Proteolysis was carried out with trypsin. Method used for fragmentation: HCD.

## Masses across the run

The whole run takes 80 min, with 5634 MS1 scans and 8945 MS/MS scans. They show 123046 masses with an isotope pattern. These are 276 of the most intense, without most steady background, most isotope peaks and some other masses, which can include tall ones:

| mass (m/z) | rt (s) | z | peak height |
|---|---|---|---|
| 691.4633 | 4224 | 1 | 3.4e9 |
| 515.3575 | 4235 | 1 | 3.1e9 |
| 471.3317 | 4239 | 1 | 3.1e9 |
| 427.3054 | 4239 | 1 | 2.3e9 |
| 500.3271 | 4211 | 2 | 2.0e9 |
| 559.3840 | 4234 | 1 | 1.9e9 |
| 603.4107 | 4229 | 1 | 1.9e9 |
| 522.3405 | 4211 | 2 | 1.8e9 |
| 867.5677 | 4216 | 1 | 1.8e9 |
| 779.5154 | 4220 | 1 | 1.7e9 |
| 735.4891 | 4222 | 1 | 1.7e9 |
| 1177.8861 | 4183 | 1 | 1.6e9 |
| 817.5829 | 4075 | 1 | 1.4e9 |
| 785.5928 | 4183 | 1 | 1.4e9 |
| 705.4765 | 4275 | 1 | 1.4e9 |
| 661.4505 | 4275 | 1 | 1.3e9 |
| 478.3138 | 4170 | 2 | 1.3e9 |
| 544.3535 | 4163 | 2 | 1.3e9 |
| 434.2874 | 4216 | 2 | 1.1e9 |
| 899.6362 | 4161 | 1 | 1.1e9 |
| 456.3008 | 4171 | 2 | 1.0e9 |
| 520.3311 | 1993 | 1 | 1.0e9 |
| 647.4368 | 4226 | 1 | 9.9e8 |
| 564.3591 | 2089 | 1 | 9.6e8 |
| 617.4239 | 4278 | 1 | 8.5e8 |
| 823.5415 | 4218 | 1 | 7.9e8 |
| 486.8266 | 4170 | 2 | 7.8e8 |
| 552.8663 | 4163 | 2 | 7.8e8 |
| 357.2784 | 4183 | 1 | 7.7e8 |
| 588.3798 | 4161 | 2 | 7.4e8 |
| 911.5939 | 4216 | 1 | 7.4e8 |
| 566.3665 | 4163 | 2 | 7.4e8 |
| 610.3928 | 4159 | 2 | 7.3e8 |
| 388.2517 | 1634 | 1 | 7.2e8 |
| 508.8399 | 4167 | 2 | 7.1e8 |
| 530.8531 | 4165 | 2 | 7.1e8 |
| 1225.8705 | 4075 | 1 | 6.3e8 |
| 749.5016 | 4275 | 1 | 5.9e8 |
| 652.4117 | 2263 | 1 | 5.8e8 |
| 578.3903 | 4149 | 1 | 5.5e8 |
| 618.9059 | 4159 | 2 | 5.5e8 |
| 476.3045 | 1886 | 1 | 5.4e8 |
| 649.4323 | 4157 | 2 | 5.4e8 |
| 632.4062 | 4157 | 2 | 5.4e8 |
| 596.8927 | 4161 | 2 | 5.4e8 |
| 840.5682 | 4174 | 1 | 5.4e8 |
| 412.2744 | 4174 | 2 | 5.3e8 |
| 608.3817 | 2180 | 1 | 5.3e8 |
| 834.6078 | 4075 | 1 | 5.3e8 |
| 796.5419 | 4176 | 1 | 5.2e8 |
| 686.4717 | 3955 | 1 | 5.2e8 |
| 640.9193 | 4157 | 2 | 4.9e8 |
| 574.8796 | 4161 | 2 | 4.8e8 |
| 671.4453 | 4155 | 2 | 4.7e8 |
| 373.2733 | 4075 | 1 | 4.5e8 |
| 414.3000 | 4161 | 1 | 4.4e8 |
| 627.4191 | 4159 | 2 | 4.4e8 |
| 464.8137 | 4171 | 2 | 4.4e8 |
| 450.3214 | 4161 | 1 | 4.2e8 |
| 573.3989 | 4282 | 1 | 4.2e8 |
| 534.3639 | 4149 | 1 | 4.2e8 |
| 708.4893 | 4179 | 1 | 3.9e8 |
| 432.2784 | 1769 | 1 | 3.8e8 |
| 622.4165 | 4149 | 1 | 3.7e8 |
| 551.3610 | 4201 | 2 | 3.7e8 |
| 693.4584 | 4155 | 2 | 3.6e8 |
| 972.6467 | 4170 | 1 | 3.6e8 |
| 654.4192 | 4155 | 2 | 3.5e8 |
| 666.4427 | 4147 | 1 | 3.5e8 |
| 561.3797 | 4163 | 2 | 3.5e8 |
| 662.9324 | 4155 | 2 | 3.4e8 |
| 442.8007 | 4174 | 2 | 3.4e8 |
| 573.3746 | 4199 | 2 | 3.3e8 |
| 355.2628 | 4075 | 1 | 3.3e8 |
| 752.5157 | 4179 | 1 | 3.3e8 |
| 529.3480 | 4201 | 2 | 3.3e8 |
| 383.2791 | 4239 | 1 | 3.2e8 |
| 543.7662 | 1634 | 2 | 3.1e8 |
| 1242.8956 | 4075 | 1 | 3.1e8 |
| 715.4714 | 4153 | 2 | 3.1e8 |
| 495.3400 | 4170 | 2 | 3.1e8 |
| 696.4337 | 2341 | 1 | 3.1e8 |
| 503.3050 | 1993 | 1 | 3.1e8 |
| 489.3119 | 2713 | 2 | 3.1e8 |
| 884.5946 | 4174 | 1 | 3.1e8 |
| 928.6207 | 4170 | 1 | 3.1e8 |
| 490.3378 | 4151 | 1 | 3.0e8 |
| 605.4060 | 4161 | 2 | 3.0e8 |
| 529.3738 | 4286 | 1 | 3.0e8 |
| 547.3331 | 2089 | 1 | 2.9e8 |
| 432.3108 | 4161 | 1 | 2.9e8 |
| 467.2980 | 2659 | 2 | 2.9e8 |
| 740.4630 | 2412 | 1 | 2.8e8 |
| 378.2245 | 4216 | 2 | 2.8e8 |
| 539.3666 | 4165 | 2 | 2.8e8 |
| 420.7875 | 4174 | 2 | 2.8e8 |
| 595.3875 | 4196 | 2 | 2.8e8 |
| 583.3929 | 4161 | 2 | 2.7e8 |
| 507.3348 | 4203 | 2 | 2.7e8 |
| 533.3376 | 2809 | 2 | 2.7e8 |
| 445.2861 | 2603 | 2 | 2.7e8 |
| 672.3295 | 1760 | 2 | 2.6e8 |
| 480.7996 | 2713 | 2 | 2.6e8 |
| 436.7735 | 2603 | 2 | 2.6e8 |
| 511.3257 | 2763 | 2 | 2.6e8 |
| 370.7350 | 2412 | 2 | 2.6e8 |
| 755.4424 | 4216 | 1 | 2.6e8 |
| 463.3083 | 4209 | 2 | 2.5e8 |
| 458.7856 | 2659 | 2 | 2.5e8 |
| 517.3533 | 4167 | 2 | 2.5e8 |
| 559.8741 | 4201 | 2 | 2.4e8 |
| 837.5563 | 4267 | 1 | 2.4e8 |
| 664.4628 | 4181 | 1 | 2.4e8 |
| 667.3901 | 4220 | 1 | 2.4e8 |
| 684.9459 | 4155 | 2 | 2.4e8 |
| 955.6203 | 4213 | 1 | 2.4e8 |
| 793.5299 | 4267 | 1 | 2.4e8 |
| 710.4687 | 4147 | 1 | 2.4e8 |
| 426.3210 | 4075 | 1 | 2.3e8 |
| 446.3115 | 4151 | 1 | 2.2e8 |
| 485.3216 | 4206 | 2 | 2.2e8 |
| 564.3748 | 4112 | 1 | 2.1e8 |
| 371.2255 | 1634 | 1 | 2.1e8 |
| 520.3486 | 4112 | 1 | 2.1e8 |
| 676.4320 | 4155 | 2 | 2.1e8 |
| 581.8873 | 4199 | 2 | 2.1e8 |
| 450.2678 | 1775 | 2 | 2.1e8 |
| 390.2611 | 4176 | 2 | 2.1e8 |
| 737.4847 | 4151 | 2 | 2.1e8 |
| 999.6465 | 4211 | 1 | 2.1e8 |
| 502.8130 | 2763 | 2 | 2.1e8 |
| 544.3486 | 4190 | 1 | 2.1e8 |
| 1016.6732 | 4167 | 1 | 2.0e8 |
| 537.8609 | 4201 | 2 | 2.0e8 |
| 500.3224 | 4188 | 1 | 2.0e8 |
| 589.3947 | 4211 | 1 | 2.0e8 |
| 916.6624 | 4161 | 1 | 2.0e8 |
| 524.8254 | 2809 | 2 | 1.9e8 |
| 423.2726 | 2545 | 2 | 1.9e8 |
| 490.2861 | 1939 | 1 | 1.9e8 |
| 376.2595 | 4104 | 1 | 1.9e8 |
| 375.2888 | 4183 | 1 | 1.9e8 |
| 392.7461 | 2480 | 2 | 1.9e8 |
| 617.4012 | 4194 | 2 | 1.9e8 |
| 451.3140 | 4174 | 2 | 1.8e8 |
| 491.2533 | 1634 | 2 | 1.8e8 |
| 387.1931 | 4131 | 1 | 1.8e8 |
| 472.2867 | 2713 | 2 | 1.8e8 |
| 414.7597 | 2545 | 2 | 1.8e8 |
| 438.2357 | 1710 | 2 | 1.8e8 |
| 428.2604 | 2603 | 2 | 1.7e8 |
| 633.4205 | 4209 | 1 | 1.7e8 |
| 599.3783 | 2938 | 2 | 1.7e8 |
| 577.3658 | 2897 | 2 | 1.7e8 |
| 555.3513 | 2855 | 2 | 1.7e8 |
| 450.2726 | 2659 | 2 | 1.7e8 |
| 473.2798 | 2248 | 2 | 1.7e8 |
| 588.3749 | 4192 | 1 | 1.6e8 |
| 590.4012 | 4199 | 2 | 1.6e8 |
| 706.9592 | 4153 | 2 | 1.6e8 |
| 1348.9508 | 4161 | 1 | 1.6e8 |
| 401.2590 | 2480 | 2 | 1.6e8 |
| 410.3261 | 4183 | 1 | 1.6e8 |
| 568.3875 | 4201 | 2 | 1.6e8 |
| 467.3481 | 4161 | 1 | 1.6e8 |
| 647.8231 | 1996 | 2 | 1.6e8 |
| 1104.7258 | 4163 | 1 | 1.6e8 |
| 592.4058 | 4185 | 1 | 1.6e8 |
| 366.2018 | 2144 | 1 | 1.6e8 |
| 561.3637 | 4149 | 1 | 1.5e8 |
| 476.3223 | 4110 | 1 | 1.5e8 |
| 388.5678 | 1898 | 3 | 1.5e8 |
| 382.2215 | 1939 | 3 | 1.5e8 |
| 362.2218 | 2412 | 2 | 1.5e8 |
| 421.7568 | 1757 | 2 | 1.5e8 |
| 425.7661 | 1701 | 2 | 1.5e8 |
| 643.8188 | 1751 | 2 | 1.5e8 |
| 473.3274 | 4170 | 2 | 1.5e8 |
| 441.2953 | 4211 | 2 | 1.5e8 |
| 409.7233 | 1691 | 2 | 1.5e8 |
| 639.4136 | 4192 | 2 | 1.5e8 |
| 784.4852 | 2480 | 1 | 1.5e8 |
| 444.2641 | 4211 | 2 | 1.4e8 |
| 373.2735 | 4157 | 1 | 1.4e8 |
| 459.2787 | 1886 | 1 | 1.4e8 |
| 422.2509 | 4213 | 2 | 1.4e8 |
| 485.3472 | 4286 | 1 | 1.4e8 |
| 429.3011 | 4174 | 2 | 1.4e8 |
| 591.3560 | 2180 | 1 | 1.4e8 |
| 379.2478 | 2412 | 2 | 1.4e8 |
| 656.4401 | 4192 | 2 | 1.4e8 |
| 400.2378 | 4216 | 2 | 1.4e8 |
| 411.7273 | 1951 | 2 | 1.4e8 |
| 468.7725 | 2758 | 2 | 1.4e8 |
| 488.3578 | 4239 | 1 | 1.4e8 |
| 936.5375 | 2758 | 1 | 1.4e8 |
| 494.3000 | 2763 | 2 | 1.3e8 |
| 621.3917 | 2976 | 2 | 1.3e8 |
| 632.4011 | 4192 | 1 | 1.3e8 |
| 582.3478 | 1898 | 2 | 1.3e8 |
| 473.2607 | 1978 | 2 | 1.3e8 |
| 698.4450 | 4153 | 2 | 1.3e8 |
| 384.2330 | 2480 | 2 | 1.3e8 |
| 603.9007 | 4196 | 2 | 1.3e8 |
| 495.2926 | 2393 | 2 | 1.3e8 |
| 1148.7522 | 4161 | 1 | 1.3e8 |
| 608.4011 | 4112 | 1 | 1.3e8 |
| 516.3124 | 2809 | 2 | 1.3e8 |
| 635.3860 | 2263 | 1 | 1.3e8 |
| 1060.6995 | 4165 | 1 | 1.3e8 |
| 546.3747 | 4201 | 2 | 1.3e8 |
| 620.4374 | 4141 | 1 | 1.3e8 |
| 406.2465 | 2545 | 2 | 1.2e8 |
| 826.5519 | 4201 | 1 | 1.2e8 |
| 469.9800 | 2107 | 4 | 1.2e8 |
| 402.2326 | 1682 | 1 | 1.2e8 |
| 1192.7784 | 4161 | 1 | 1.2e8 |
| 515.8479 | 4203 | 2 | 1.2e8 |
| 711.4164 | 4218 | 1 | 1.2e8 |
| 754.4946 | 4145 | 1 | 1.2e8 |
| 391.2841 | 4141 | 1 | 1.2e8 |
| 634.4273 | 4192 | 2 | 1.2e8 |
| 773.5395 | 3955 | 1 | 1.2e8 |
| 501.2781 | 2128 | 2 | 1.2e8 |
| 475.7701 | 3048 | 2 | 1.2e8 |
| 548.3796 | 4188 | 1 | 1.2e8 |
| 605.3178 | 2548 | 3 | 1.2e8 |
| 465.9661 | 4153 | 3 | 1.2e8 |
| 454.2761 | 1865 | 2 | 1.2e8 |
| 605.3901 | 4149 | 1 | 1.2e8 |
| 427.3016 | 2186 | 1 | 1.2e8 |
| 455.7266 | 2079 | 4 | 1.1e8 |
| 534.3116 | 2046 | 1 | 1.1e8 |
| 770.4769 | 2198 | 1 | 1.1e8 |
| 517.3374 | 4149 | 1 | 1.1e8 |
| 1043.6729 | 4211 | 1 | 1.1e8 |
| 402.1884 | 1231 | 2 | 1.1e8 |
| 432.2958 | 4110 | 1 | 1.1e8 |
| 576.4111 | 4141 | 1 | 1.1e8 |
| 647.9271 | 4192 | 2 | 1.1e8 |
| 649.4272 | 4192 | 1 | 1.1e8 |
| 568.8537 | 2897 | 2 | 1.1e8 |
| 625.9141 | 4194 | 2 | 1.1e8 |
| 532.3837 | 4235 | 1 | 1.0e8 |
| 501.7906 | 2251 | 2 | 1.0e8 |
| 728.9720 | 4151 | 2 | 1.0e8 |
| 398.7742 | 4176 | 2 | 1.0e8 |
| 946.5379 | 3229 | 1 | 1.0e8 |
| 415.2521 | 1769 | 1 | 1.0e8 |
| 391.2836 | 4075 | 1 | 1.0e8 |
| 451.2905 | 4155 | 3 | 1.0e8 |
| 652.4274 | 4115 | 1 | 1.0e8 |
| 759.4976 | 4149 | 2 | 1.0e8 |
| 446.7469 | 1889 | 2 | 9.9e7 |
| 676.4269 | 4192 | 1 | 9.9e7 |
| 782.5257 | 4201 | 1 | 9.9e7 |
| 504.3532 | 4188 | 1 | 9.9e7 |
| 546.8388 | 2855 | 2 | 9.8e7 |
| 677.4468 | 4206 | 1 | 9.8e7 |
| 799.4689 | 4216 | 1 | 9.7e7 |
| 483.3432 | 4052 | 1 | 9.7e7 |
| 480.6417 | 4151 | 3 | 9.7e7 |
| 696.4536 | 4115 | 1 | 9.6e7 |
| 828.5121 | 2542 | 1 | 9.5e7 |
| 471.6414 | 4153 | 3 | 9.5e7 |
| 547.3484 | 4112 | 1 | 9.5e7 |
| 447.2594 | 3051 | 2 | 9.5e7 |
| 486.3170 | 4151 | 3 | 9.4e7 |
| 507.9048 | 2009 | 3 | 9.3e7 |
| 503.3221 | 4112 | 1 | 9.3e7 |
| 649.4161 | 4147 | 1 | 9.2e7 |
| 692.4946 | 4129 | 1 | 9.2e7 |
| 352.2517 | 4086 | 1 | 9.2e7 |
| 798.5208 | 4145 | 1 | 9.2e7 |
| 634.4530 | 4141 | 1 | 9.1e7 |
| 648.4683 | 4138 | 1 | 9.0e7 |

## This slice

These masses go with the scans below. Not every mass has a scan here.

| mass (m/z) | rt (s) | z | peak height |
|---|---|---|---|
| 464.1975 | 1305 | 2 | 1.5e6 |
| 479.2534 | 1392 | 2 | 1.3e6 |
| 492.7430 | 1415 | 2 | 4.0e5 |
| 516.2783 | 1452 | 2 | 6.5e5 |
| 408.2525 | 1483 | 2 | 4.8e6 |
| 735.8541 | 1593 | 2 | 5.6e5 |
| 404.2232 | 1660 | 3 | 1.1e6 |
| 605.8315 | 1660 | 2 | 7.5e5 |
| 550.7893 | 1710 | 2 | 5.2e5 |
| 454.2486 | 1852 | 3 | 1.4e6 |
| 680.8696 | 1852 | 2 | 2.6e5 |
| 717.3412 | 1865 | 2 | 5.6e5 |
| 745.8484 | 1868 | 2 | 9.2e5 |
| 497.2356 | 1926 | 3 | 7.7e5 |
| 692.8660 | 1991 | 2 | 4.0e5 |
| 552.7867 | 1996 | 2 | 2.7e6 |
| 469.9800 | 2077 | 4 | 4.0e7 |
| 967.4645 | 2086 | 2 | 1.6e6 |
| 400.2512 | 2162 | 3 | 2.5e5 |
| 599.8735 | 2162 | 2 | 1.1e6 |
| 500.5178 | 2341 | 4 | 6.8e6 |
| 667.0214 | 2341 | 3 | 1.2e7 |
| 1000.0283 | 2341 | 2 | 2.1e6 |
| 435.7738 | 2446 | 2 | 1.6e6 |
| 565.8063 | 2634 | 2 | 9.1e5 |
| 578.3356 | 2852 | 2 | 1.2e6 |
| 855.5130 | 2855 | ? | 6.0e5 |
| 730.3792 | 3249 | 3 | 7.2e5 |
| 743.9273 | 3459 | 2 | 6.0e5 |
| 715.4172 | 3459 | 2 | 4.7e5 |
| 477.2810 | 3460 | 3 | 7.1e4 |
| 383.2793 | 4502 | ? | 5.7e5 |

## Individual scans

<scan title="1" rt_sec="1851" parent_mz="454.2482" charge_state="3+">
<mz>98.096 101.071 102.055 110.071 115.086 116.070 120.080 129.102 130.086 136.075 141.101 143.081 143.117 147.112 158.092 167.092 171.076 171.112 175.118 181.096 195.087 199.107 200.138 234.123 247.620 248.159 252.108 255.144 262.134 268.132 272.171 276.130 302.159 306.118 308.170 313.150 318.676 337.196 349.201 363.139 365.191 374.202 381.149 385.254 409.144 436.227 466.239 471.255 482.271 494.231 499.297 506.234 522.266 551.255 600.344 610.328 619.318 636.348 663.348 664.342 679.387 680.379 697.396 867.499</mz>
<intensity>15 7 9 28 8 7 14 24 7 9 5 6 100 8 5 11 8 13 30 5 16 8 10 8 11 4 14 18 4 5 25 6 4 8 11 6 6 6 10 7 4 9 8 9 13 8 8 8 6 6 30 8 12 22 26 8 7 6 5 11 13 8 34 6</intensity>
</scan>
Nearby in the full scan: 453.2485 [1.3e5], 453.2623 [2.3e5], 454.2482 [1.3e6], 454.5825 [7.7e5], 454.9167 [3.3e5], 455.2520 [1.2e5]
Proposed peptide: (cam)-LEGHGLPTNLPR - 0.85
Fragment annotation:
y1: 175.118
y2: 272.171
y3: 385.254
y4: 499.297
y5: 600.344
y6: 697.396
y6++: 349.201
y8: 867.499
b1: 171.112
b4: 494.231
b4++: 247.620
b5: 551.255
b5++: 276.130
b6: 664.342
y1-NH3: 158.092
y2-NH3: 255.144
y4-NH3: 482.271
y6-H2O: 679.387
a1: 143.117
a4: 466.239
a6: 636.348
GH-CO internal: 167.092
PT-H2O internal: 181.096
GH internal: 195.087
PT internal: 199.107
GHG internal: 252.108
HGL internal: 308.170
PTN internal: 313.150
GHGL internal: 365.191
EGHG internal: 381.149
Imm-E: 102.055
Imm-H: 110.071

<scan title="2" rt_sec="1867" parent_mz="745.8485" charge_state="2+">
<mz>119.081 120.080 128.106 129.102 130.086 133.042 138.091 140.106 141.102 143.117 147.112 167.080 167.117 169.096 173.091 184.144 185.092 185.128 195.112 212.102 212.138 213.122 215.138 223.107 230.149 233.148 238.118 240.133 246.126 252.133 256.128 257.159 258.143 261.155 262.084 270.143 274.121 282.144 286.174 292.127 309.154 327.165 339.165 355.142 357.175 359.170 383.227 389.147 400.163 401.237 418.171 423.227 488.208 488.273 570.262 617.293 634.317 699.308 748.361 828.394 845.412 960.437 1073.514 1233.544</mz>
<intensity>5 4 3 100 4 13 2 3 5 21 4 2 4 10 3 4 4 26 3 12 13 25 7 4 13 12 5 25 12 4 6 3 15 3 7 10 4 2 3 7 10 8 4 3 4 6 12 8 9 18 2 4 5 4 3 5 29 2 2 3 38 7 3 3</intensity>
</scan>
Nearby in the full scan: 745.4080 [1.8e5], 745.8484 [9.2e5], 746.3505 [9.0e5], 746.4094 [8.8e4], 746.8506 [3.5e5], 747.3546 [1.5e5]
Proposed peptide: (cam)-VTC(cam)IDPNPNFEK - 0.70
Fragment annotation:
y1: 147.112
y3: 423.227
y5: 634.317
y6: 748.361
y7: 845.412
y8: 960.437
y9: 1073.514
y10: 1233.544
b2: 258.143
b3: 418.171
y1-NH3: 130.086
y5-NH3: 617.293
y7-NH3: 828.394
b2-H2O: 240.133
b3-H2O: 400.163
a1: 129.102
a2: 230.149
PN internal: 212.102
C(cam)I-CO internal: 246.126
TC(cam) internal: 262.084
C(cam)I internal: 274.121
PNP internal: 309.154
PNF internal: 359.170
C(cam)ID internal: 389.147
PNFE internal: 488.208
PNPNF internal: 570.262
PNPNFE internal: 699.308
Imm-F: 120.080
Imm-C(cam): 133.042

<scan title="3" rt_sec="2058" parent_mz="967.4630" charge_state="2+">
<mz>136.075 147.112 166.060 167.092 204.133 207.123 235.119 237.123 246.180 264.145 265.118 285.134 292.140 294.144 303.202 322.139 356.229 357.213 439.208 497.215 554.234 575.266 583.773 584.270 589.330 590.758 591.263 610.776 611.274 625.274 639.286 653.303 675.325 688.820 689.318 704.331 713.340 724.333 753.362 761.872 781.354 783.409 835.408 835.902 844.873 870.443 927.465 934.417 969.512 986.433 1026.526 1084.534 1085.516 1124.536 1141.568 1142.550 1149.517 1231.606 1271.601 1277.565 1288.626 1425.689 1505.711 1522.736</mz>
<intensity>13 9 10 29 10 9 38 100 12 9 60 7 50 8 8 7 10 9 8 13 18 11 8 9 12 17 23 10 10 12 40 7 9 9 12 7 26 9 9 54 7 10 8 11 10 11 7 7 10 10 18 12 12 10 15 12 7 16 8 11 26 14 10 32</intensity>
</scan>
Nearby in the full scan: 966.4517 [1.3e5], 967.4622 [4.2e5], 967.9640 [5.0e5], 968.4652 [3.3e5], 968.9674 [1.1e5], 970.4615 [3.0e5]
Proposed peptide: TYFPH(cam)FDVSHGSAQVKG - 0.45 or TYFPHFD(cam)VSHGSAQVKG - 0.15 or TYFPHFDVSH(cam)GSAQVKG - 0.05
Too few site-determining ions to place the modification firmly.
Fragment annotation under the best match:
y2: 204.133
y3: 303.202
y6: 589.330
y8: 783.409
y9: 870.443
y10: 969.512
y11: 1084.534
y12: 1231.606
y13: 1425.689
y13++: 713.340
y14: 1522.736
y14++: 761.872
y15++: 835.408
b2: 265.118
y14-NH3: 1505.711
y14-NH3++: 753.362
a2: 237.123
PH(cam)-CO internal: 264.145
PH(cam) internal: 292.140
QVK internal: 356.229
FPH(cam) internal: 439.208
PH(cam)FD internal: 554.234
PH(cam)FDV internal: 653.303
Imm-Y: 136.075
y15++ iso1: 835.902

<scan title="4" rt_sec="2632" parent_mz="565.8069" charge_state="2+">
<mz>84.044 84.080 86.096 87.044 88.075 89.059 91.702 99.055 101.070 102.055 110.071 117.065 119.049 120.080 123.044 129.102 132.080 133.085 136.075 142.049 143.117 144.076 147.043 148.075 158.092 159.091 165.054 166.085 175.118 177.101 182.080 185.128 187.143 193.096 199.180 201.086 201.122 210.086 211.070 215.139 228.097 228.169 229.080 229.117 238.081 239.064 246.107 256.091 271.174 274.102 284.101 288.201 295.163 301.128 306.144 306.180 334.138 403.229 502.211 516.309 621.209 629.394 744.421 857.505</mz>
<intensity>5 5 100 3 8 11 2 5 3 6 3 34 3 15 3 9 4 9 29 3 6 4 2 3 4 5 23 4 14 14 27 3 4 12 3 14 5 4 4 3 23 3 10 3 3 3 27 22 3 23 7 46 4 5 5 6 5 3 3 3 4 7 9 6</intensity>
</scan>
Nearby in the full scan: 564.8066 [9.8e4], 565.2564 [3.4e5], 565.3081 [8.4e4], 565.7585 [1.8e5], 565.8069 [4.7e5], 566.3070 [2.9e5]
Proposed peptide: SE(cam)IDLLDIR - 0.55 or (cam)-SELDLLDIR - 0.20
Fragment annotation under the best match:
y1: 175.118
y2: 288.201
y3: 403.229
y4: 516.309
y5: 629.394
y6: 744.421
y7: 857.505
b2: 274.102
b4: 502.211
y1-NH3: 158.092
y2-NH3: 271.174
b2-H2O: 256.091
a2: 246.107
ID-CO internal: 201.122
ID internal: 229.117
Imm-L/I: 86.096

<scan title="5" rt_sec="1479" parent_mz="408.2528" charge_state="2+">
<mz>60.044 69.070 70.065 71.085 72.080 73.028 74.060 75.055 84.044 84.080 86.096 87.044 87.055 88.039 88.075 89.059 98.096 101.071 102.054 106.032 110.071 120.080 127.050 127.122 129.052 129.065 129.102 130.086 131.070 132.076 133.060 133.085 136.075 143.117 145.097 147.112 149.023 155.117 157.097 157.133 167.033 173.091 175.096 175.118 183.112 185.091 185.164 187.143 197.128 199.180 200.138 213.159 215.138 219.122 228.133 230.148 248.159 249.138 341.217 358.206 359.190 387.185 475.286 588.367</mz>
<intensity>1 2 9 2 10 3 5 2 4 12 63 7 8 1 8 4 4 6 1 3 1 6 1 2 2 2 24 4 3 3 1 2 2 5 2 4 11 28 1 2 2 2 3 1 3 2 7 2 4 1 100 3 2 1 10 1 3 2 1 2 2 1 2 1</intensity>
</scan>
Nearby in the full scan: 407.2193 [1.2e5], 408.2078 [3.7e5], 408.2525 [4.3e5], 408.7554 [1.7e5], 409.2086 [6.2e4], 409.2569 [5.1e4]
Proposed peptide: not identified

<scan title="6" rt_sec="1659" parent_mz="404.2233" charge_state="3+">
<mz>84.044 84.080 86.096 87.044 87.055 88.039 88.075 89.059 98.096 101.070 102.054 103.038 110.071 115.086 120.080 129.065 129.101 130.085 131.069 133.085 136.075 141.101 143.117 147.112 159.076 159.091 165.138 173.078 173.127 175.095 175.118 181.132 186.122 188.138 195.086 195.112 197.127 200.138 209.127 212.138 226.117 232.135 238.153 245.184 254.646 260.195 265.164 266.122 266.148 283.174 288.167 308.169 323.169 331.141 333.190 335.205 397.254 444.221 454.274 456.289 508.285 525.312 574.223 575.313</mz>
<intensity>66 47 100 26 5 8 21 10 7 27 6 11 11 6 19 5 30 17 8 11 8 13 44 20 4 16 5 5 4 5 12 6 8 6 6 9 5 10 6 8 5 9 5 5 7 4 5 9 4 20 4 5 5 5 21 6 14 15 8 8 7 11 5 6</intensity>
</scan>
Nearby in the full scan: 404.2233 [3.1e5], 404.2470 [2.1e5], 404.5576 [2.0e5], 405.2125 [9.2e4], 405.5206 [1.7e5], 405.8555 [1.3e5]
Proposed peptide: (cam)-KPPQQLEWK - 0.85
Fragment annotation:
y1: 147.112
y2: 333.190
y4: 575.313
b1: 186.122
b2: 283.174
b4: 508.285
b4++: 254.646
y1-H2O: 129.101
y1-NH3: 130.085
y3-H2O: 444.221
b2-H2O: 265.164
b2-NH3: 266.148
b2-H2O++: 133.085
PPQ internal: 323.169
Imm-E-H2O: 84.044
Imm-K-NH3: 84.080
Imm-L/I: 86.096
Imm-Q: 101.070
Imm-E: 102.054
Imm-W: 159.091

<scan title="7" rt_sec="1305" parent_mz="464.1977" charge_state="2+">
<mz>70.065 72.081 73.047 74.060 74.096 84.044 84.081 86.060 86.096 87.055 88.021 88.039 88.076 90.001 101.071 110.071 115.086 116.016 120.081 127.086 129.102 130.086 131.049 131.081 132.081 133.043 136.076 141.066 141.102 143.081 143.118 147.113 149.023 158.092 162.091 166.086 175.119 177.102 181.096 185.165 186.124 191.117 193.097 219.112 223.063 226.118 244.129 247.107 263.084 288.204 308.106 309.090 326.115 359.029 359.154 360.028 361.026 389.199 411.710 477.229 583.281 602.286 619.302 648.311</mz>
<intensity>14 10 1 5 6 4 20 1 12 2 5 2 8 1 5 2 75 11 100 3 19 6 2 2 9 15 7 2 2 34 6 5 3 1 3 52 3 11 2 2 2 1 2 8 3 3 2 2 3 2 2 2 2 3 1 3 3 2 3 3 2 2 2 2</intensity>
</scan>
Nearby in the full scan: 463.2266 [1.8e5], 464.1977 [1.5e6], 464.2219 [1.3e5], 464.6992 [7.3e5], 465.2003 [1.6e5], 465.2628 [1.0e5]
Proposed peptide: unassigned

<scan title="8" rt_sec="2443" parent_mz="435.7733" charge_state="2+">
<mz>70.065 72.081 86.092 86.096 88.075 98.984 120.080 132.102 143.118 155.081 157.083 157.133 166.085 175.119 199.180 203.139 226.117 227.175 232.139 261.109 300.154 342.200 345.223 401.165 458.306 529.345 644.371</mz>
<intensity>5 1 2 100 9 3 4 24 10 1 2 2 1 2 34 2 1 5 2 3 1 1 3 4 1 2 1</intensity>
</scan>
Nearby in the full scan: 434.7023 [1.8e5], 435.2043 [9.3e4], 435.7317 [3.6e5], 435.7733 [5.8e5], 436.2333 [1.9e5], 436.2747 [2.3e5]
Proposed peptide: LLDALLGR - 0.95
Fragment annotation:
y1: 175.119
y2: 232.139
y3: 345.223
y4: 458.306
y5: 529.345
y6: 644.371
b2: 227.175
b3: 342.200
a2: 199.180
LDA internal: 300.154
Imm-L/I: 86.096

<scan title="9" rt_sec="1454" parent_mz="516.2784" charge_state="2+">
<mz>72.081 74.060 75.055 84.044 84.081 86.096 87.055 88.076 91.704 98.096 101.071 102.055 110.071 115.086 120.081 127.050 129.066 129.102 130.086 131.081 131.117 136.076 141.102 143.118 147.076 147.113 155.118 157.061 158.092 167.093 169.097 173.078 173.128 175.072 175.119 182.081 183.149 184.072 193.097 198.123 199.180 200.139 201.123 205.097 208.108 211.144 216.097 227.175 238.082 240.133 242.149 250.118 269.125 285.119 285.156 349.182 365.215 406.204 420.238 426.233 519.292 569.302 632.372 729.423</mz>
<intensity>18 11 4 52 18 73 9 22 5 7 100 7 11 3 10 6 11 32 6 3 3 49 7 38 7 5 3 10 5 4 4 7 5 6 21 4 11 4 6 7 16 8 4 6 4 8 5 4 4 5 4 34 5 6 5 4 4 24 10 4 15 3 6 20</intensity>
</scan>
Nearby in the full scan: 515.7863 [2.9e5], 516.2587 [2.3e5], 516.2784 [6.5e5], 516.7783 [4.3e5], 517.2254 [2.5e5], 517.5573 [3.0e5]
Proposed peptide: SSQPLLGSSR - 0.99
Fragment annotation:
y1: 175.119
y3: 349.182
y4: 406.204
y5: 519.292
y6: 632.372
y7: 729.423
y7++: 365.215
b2: 175.072
y1-NH3: 158.092
y8-H2O++: 420.238
b2-H2O: 157.061
b3-H2O: 285.119
a2: 147.076
SQPL internal: 426.233
Imm-Q-NH3: 84.044
Imm-L/I: 86.096
Imm-Q: 101.071

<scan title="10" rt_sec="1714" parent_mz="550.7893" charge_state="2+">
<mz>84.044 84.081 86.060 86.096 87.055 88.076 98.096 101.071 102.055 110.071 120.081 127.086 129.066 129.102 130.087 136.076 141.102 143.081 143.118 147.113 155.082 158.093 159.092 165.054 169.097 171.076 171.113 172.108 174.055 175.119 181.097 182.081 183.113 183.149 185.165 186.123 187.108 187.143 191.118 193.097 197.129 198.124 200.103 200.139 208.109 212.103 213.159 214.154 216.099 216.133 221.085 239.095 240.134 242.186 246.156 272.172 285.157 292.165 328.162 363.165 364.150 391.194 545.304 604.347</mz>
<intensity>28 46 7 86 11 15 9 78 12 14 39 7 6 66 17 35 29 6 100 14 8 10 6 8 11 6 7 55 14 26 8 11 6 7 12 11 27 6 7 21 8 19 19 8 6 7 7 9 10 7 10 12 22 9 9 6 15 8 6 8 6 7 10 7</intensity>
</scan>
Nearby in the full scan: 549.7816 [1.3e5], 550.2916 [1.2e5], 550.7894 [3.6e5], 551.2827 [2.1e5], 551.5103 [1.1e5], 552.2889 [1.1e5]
Proposed peptide: (cam)-AAQLDGLEAR - 0.50
Fragment annotation:
y1: 175.119
y2: 246.156
y5: 545.304
b1: 129.066
b2: 200.103
b3: 328.162
y1-NH3: 158.093
a1: 101.071
a2: 172.108
Imm-E-H2O: 84.044
Imm-L/I: 86.096
Imm-E: 102.055

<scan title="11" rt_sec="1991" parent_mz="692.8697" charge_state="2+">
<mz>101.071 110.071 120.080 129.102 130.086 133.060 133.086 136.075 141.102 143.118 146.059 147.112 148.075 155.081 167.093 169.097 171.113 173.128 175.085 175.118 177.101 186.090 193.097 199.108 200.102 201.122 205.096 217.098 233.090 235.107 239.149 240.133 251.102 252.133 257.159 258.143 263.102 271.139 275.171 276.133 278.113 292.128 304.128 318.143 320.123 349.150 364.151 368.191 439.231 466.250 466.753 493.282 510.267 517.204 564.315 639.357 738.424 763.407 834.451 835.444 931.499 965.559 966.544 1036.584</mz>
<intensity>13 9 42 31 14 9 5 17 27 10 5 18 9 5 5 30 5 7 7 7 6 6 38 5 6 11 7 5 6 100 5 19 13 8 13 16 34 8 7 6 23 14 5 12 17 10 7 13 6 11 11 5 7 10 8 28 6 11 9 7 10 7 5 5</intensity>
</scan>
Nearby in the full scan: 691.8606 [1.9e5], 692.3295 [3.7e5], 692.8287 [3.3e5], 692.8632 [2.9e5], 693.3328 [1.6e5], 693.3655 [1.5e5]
Proposed peptide: (cam)-YGAAGGLVPGGPGVR - 0.35
Fragment annotation:
y1: 175.118
y7: 639.357
y8: 738.424
y11: 965.559
y12: 1036.584
b2: 278.113
b3: 349.150
y2-NH3: 257.159
a1: 193.097
Imm-Y: 136.075

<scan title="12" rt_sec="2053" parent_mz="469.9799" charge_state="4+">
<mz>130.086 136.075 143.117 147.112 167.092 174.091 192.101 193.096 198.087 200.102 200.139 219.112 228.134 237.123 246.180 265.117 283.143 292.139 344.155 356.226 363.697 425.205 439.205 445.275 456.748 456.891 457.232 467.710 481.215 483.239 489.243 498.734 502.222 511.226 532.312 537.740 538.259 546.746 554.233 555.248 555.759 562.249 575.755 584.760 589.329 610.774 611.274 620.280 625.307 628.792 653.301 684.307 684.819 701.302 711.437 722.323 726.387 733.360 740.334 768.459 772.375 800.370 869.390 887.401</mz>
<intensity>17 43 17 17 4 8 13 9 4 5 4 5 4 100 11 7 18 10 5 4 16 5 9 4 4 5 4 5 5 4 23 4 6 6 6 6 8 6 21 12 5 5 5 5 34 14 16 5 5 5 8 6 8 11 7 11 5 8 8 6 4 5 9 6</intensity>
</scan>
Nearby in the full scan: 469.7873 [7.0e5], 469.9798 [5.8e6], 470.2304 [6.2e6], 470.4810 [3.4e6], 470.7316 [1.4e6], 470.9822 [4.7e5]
Proposed peptide: TYFPH(cam)FDVSHGSAQVK - 0.55 or (cam)-TYFPHFDVSHGSAQVK - 0.10 or TYFPHFD(cam)VSHGSAQVK - 0.05
Too few site-determining ions to place the modification firmly.
Fragment annotation under the best match:
y1: 147.112
y2: 246.180
y4: 445.275
y5: 532.312
y6: 589.329
y7: 726.387
y7++: 363.697
y9++: 456.748
y12+++: 456.891
y13++: 733.360
y13+++: 489.243
b2: 265.117
y1-NH3: 130.086
y3-H2O: 356.226
a2: 237.123
AQ internal: 200.102
QV-CO internal: 200.139
QV internal: 228.134
PH(cam) internal: 292.139
GSAQ internal: 344.155
FPH(cam) internal: 439.205
PH(cam)FD internal: 554.233
PH(cam)FDV internal: 653.301
PH(cam)FDVS internal: 740.334
Imm-Y: 136.075

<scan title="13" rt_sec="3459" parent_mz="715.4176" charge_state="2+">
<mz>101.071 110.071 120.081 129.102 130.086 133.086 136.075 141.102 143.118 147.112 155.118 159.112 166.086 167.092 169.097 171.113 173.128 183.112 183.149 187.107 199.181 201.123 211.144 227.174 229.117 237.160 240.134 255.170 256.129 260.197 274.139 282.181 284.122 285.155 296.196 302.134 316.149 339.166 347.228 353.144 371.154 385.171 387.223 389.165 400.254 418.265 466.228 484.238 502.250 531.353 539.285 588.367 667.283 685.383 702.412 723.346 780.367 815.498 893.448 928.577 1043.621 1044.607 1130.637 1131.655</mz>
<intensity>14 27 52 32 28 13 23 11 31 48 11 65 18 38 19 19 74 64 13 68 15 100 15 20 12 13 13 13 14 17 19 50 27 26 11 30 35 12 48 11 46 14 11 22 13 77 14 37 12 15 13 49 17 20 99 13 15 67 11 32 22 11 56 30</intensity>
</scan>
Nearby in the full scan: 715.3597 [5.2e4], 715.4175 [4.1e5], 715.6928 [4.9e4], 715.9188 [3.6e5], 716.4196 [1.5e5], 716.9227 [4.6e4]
Proposed peptide: ISVSDLINGIASLK - 0.99
Fragment annotation:
y1: 147.112
y2: 260.197
y3: 347.228
y4: 418.265
y5: 531.353
y6: 588.367
y7: 702.412
y8: 815.498
y9: 928.577
y11: 1130.637
b2: 201.123
b4: 387.223
b5: 502.250
y1-H2O: 129.102
y1-NH3: 130.086
y4-H2O: 400.254
y7-NH3: 685.383
b2-H2O: 183.112
b3-H2O: 282.181
b5-H2O: 484.238
a2: 173.128
GI-CO internal: 143.118
SV-CO internal: 159.112
SV-H2O internal: 169.097
GI internal: 171.113
SV internal: 187.107
LI-CO internal: 199.181
LI internal: 227.174
DL internal: 229.117
SVS-H2O internal: 256.129
SVS internal: 274.139
VSD-H2O internal: 284.122
ING internal: 285.155
VSD internal: 302.134
SDL internal: 316.149
SVSD internal: 389.165

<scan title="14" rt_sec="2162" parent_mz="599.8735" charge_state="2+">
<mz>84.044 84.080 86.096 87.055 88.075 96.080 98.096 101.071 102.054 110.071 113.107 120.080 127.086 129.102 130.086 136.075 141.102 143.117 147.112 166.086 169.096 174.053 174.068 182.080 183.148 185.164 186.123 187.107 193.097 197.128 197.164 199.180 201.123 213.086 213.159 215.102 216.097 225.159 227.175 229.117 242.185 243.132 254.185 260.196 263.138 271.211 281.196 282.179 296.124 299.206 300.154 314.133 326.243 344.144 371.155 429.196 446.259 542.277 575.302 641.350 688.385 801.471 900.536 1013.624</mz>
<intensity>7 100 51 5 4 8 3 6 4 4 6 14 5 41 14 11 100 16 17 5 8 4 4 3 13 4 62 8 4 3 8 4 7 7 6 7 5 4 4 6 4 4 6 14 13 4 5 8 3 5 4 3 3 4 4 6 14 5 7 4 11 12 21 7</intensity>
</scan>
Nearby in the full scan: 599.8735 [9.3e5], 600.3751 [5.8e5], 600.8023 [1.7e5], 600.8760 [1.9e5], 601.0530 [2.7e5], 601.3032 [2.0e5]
Proposed peptide: (cam)-KLVILEGELK - 0.85
Fragment annotation:
y1: 147.112
y2: 260.196
y4: 446.259
y5: 575.302
y6: 688.385
y7: 801.471
y8: 900.536
y9: 1013.624
b1: 186.123
b2: 299.206
y1-H2O: 129.102
y1-NH3: 130.086
y2-H2O: 242.185
b2-H2O: 281.196
b2-NH3: 282.179
a2: 271.211
LEG internal: 300.154
LVI internal: 326.243
LEGE internal: 429.196
Imm-E-H2O: 84.044
Imm-K-NH3: 84.080
Imm-L/I: 86.096
Imm-E: 102.054

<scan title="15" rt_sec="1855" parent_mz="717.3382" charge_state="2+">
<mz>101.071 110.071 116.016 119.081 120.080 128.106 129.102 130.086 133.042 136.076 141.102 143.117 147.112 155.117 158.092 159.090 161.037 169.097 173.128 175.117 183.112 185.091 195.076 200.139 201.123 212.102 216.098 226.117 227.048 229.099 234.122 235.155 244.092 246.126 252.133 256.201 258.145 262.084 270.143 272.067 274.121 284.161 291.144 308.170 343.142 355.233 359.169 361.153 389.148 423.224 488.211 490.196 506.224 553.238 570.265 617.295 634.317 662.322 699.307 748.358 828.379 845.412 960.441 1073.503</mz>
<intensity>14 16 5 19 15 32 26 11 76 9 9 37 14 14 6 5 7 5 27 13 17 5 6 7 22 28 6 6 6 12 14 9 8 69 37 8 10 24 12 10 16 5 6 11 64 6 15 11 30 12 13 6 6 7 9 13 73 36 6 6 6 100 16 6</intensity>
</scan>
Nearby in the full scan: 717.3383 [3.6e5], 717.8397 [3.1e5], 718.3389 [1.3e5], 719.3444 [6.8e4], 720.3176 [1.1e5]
Proposed peptide: VTC(cam)IDPNPNFEK - 0.99
Fragment annotation:
y1: 147.112
y3: 423.224
y5: 634.317
y6: 748.358
y7: 845.412
y8: 960.441
b2: 201.123
b3: 361.153
y1-H2O: 129.102
y1-NH3: 130.086
y2-H2O: 258.145
y5-NH3: 617.295
y7-NH3: 828.379
b2-H2O: 183.112
b3-H2O: 343.142
a2: 173.128
PNF internal: 359.169
C(cam)ID internal: 389.148
PNFE internal: 488.211
TC(cam)ID internal: 490.196
PNPNF internal: 570.265
PNPNFE internal: 699.307
Imm-F: 120.080
Imm-C(cam): 133.042

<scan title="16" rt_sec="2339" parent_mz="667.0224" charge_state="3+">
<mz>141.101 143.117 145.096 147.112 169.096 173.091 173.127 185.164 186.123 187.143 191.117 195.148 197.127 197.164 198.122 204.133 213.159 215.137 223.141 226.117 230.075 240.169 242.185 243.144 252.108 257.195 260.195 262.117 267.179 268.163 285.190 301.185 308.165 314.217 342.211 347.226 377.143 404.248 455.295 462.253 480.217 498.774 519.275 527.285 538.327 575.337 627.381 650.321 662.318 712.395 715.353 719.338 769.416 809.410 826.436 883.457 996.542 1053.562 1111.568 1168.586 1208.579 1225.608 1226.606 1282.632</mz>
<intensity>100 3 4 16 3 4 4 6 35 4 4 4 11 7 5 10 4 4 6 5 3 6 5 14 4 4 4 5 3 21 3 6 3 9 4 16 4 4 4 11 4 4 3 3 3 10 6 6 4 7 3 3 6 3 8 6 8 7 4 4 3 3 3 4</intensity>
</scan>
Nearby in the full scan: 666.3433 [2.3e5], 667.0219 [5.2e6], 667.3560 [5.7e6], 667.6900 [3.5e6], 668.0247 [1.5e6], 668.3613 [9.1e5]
Proposed peptide: K(glut)VITAFNDGLNHLDSLK - 0.90
Fragment annotation:
y1: 147.112
y2: 260.195
y3: 347.226
y4: 462.253
y5: 575.337
y6: 712.395
y7: 826.436
y9: 996.542
y9++: 498.774
y10: 1111.568
y11: 1225.608
y2-H2O: 242.185
y7-NH3: 809.410
y11-NH3: 1208.579
a1: 215.137
FND internal: 377.143
NHLD internal: 480.217
y11 iso1: 1226.606

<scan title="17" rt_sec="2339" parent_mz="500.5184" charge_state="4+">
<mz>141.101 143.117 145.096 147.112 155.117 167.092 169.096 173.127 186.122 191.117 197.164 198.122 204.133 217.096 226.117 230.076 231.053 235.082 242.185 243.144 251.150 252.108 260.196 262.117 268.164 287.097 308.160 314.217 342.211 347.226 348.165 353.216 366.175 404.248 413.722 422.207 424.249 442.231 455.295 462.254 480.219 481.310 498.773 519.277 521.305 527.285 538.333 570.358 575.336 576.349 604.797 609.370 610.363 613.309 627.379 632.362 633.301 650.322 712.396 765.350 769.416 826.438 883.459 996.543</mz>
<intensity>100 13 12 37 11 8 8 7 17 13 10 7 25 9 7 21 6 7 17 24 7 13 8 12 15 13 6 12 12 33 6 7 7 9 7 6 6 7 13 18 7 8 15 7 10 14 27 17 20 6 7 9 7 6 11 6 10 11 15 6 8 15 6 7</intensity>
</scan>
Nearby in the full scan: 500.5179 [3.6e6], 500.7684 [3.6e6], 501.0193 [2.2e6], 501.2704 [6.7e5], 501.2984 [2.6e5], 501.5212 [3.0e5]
Same neutral mass as scan 16, at another charge and at about the same time. Shared peaks include that scan's y2, y3, y4, y5, y6, y7, y9 and y9++.
Proposed peptide: K(glut)VITAFNDGLNHLDSLK - 0.85
Fragment annotation:
y1: 147.112
y2: 260.196
y3: 347.226
y4: 462.254
y5: 575.336
y6: 712.396
y7: 826.438
y7++: 413.722
y9: 996.543
y9++: 498.773
y11++: 613.309
y2-H2O: 242.185
y11-NH3++: 604.797
NDG internal: 287.097
HLD internal: 366.175
NHLD internal: 480.219

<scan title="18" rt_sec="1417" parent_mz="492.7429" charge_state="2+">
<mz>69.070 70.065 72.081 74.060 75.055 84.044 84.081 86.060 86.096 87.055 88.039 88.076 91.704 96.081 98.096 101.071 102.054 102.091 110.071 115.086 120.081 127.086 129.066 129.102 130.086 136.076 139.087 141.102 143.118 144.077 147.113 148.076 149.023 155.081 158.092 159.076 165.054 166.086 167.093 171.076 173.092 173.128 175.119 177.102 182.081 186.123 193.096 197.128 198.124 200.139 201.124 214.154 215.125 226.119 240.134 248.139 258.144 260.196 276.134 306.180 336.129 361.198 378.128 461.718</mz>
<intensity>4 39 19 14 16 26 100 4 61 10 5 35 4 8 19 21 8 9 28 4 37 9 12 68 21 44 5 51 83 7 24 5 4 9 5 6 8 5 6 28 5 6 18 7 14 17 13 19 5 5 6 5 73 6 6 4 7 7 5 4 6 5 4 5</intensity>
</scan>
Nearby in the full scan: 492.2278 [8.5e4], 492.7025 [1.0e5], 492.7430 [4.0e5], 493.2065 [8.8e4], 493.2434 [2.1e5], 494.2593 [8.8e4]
Proposed peptide: not identified

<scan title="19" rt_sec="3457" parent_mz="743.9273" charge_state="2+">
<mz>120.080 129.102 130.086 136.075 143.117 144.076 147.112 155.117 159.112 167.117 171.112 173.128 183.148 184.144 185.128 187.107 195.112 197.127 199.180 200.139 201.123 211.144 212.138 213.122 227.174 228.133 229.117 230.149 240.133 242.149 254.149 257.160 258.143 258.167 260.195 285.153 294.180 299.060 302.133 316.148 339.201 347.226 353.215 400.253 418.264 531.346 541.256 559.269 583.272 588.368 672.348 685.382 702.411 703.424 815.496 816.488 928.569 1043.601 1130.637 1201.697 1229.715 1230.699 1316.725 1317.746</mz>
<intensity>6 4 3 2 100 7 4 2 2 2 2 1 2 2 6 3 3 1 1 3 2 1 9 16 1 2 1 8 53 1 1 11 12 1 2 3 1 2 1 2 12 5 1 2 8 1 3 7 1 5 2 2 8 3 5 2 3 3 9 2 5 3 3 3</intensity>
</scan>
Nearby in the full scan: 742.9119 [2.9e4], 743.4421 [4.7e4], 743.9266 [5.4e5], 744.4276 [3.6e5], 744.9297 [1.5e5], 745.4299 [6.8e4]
Against scan 13, this peptide measures about 57.02 Da heavier. Shared peaks include that scan's y3, y4, y5, y6, y7, y8, y9 and y11. Shifted by that mass: that scan's b2 to 258.143, b5 to 559.269.
Proposed peptide: (cam)-ISVSDLINGIASLK - 0.90
Fragment annotation:
y1: 147.112
y2: 260.195
y3: 347.226
y4: 418.264
y5: 531.346
y6: 588.368
y7: 702.411
y8: 815.496
y9: 928.569
y10: 1043.601
y11: 1130.637
y13: 1316.725
b1: 171.112
b2: 258.143
b5: 559.269
b6: 672.348
y1-H2O: 129.102
y1-NH3: 130.086
y4-H2O: 400.253
y7-NH3: 685.382
b2-H2O: 240.133
b3-H2O: 339.201
b5-H2O: 541.256
a1: 143.117
a2: 230.149
SV-CO internal: 159.112
SL-CO internal: 173.128
IA internal: 185.128
SV internal: 187.107
LI-CO internal: 199.180
IN-CO internal: 200.139
SL internal: 201.123
LI internal: 227.174
IN internal: 228.133
DL internal: 229.117
GIA internal: 242.149
ING internal: 285.153
VSD internal: 302.133
SDL internal: 316.148

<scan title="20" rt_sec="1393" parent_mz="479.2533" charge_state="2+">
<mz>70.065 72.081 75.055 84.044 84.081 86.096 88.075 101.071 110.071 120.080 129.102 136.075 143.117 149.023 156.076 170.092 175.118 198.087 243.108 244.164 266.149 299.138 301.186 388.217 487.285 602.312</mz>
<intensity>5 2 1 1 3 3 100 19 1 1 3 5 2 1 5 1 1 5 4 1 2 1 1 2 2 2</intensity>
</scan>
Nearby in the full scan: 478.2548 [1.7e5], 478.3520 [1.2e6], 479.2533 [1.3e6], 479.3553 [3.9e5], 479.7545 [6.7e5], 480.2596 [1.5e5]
Proposed peptide: (cam)-ANIDVSGPK - 0.75
Fragment annotation:
y2: 244.164
y3: 301.186
y4: 388.217
y5: 487.285
y6: 602.312
b2: 243.108
y1-H2O: 129.102
a1: 101.071
Imm-P: 70.065
Imm-V: 72.081
Imm-K-NH3: 84.081
Imm-L/I: 86.096

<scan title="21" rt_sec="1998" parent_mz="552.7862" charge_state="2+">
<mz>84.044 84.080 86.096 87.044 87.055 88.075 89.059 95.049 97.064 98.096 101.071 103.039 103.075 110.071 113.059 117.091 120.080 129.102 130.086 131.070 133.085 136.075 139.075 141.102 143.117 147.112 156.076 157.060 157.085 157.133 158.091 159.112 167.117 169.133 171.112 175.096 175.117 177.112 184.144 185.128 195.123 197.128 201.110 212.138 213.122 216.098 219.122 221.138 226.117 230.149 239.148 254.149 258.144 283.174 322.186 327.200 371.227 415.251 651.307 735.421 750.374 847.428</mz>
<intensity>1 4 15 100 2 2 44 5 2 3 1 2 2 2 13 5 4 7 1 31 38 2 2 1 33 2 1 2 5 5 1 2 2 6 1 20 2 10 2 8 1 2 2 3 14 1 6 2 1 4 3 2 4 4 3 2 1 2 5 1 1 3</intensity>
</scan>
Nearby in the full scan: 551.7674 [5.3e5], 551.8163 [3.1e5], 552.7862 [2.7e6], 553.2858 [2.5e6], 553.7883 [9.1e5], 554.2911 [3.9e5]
Proposed peptide: (cam)-LSPVAEEFR - 0.75
Fragment annotation:
y1: 175.117
y2: 322.186
y5: 651.307
y6: 750.374
y7: 847.428
b1: 171.112
b2: 258.144
y1-NH3: 158.091
a1: 143.117
a2: 230.149
a3: 327.200
Imm-E-H2O: 84.044
Imm-L/I: 86.096
Imm-F: 120.080

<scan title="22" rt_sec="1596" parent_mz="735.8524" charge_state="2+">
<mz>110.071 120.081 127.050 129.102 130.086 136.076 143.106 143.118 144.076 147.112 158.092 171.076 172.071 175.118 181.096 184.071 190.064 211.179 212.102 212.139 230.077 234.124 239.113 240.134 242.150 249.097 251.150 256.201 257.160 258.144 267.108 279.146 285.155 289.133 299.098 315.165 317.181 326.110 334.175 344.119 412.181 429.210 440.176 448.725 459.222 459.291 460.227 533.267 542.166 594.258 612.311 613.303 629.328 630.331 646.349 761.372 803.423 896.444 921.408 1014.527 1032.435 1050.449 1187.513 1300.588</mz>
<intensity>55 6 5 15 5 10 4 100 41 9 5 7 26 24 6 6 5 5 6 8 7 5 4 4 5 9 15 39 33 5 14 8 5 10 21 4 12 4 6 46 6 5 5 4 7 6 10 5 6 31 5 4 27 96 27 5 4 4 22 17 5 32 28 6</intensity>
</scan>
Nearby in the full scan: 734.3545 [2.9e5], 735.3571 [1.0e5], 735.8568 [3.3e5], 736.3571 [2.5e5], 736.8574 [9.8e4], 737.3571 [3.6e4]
Proposed peptide: (cam)-ILHEC(cam)DLQTER - 0.80
Fragment annotation:
y1: 175.118
y4: 533.267
y5: 646.349
y6: 761.372
y7: 921.408
y8: 1050.449
y9: 1187.513
y9++: 594.258
y10: 1300.588
y1-NH3: 158.092
y5-NH3: 629.328
y5-NH3++: 315.165
y8-H2O: 1032.435
a1: 143.118
a2: 256.201
HE-CO internal: 239.113
LQ internal: 242.150
HE-H2O internal: 249.097
LH internal: 251.150
HE internal: 267.108
HEC(cam)D internal: 542.166
Imm-H: 110.071

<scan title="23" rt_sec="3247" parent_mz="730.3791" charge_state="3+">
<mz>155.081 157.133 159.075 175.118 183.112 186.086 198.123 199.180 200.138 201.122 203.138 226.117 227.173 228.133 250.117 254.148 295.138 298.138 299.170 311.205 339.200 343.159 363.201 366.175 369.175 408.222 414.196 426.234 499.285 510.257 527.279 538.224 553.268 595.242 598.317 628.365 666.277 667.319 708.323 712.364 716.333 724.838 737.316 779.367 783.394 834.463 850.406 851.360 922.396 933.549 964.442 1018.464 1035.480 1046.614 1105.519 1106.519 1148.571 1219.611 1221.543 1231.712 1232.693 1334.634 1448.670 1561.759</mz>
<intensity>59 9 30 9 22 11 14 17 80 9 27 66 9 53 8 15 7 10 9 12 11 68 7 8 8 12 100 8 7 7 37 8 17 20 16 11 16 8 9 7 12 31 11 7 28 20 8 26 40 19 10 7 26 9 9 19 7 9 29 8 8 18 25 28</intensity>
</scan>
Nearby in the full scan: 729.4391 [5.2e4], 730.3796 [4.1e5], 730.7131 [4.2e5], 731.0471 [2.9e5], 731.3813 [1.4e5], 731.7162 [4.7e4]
Proposed peptide: not identified

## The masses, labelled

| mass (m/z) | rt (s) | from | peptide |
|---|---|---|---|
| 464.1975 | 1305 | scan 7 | not assigned |
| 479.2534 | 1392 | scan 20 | (cam)-ANIDVSGPK (uncertain) |
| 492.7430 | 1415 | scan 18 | not assigned |
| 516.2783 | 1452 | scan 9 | SSQPLLGSSR |
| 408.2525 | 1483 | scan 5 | not assigned |
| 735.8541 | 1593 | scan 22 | (cam)-ILHEC(cam)DLQTER (uncertain) |
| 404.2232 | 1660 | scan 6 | (cam)-KPPQQLEWK |
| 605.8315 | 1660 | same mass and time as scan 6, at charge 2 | (cam)-KPPQQLEWK |
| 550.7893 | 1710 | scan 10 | (cam)-AAQLDGLEAR (only a guess) |
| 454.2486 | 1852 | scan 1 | (cam)-LEGHGLPTNLPR |
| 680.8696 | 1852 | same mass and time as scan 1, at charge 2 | (cam)-LEGHGLPTNLPR |
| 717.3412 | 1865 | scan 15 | VTC(cam)IDPNPNFEK |
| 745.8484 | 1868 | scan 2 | (cam)-VTC(cam)IDPNPNFEK (uncertain) |
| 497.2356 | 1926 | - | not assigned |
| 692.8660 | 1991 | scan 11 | (cam)-YGAAGGLVPGGPGVR (only a guess) |
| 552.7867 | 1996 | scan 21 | (cam)-LSPVAEEFR (uncertain) |
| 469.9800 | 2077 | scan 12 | TYFPH(cam)FDVSHGSAQVK (uncertain) |
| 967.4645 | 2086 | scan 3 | TYFPH(cam)FDVSHGSAQVKG (only a guess) |
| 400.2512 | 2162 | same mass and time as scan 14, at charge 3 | (cam)-KLVILEGELK |
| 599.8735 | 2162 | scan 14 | (cam)-KLVILEGELK |
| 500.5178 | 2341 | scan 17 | K(glut)VITAFNDGLNHLDSLK |
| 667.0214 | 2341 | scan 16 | K(glut)VITAFNDGLNHLDSLK |
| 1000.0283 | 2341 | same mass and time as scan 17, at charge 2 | K(glut)VITAFNDGLNHLDSLK |
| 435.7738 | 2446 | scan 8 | LLDALLGR |
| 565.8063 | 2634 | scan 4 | SE(cam)IDLLDIR (uncertain) |
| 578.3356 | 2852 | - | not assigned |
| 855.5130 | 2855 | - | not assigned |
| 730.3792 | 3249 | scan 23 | not assigned |
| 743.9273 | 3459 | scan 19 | (cam)-ISVSDLINGIASLK |
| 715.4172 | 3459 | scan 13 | ISVSDLINGIASLK |
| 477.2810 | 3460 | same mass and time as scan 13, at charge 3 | ISVSDLINGIASLK |
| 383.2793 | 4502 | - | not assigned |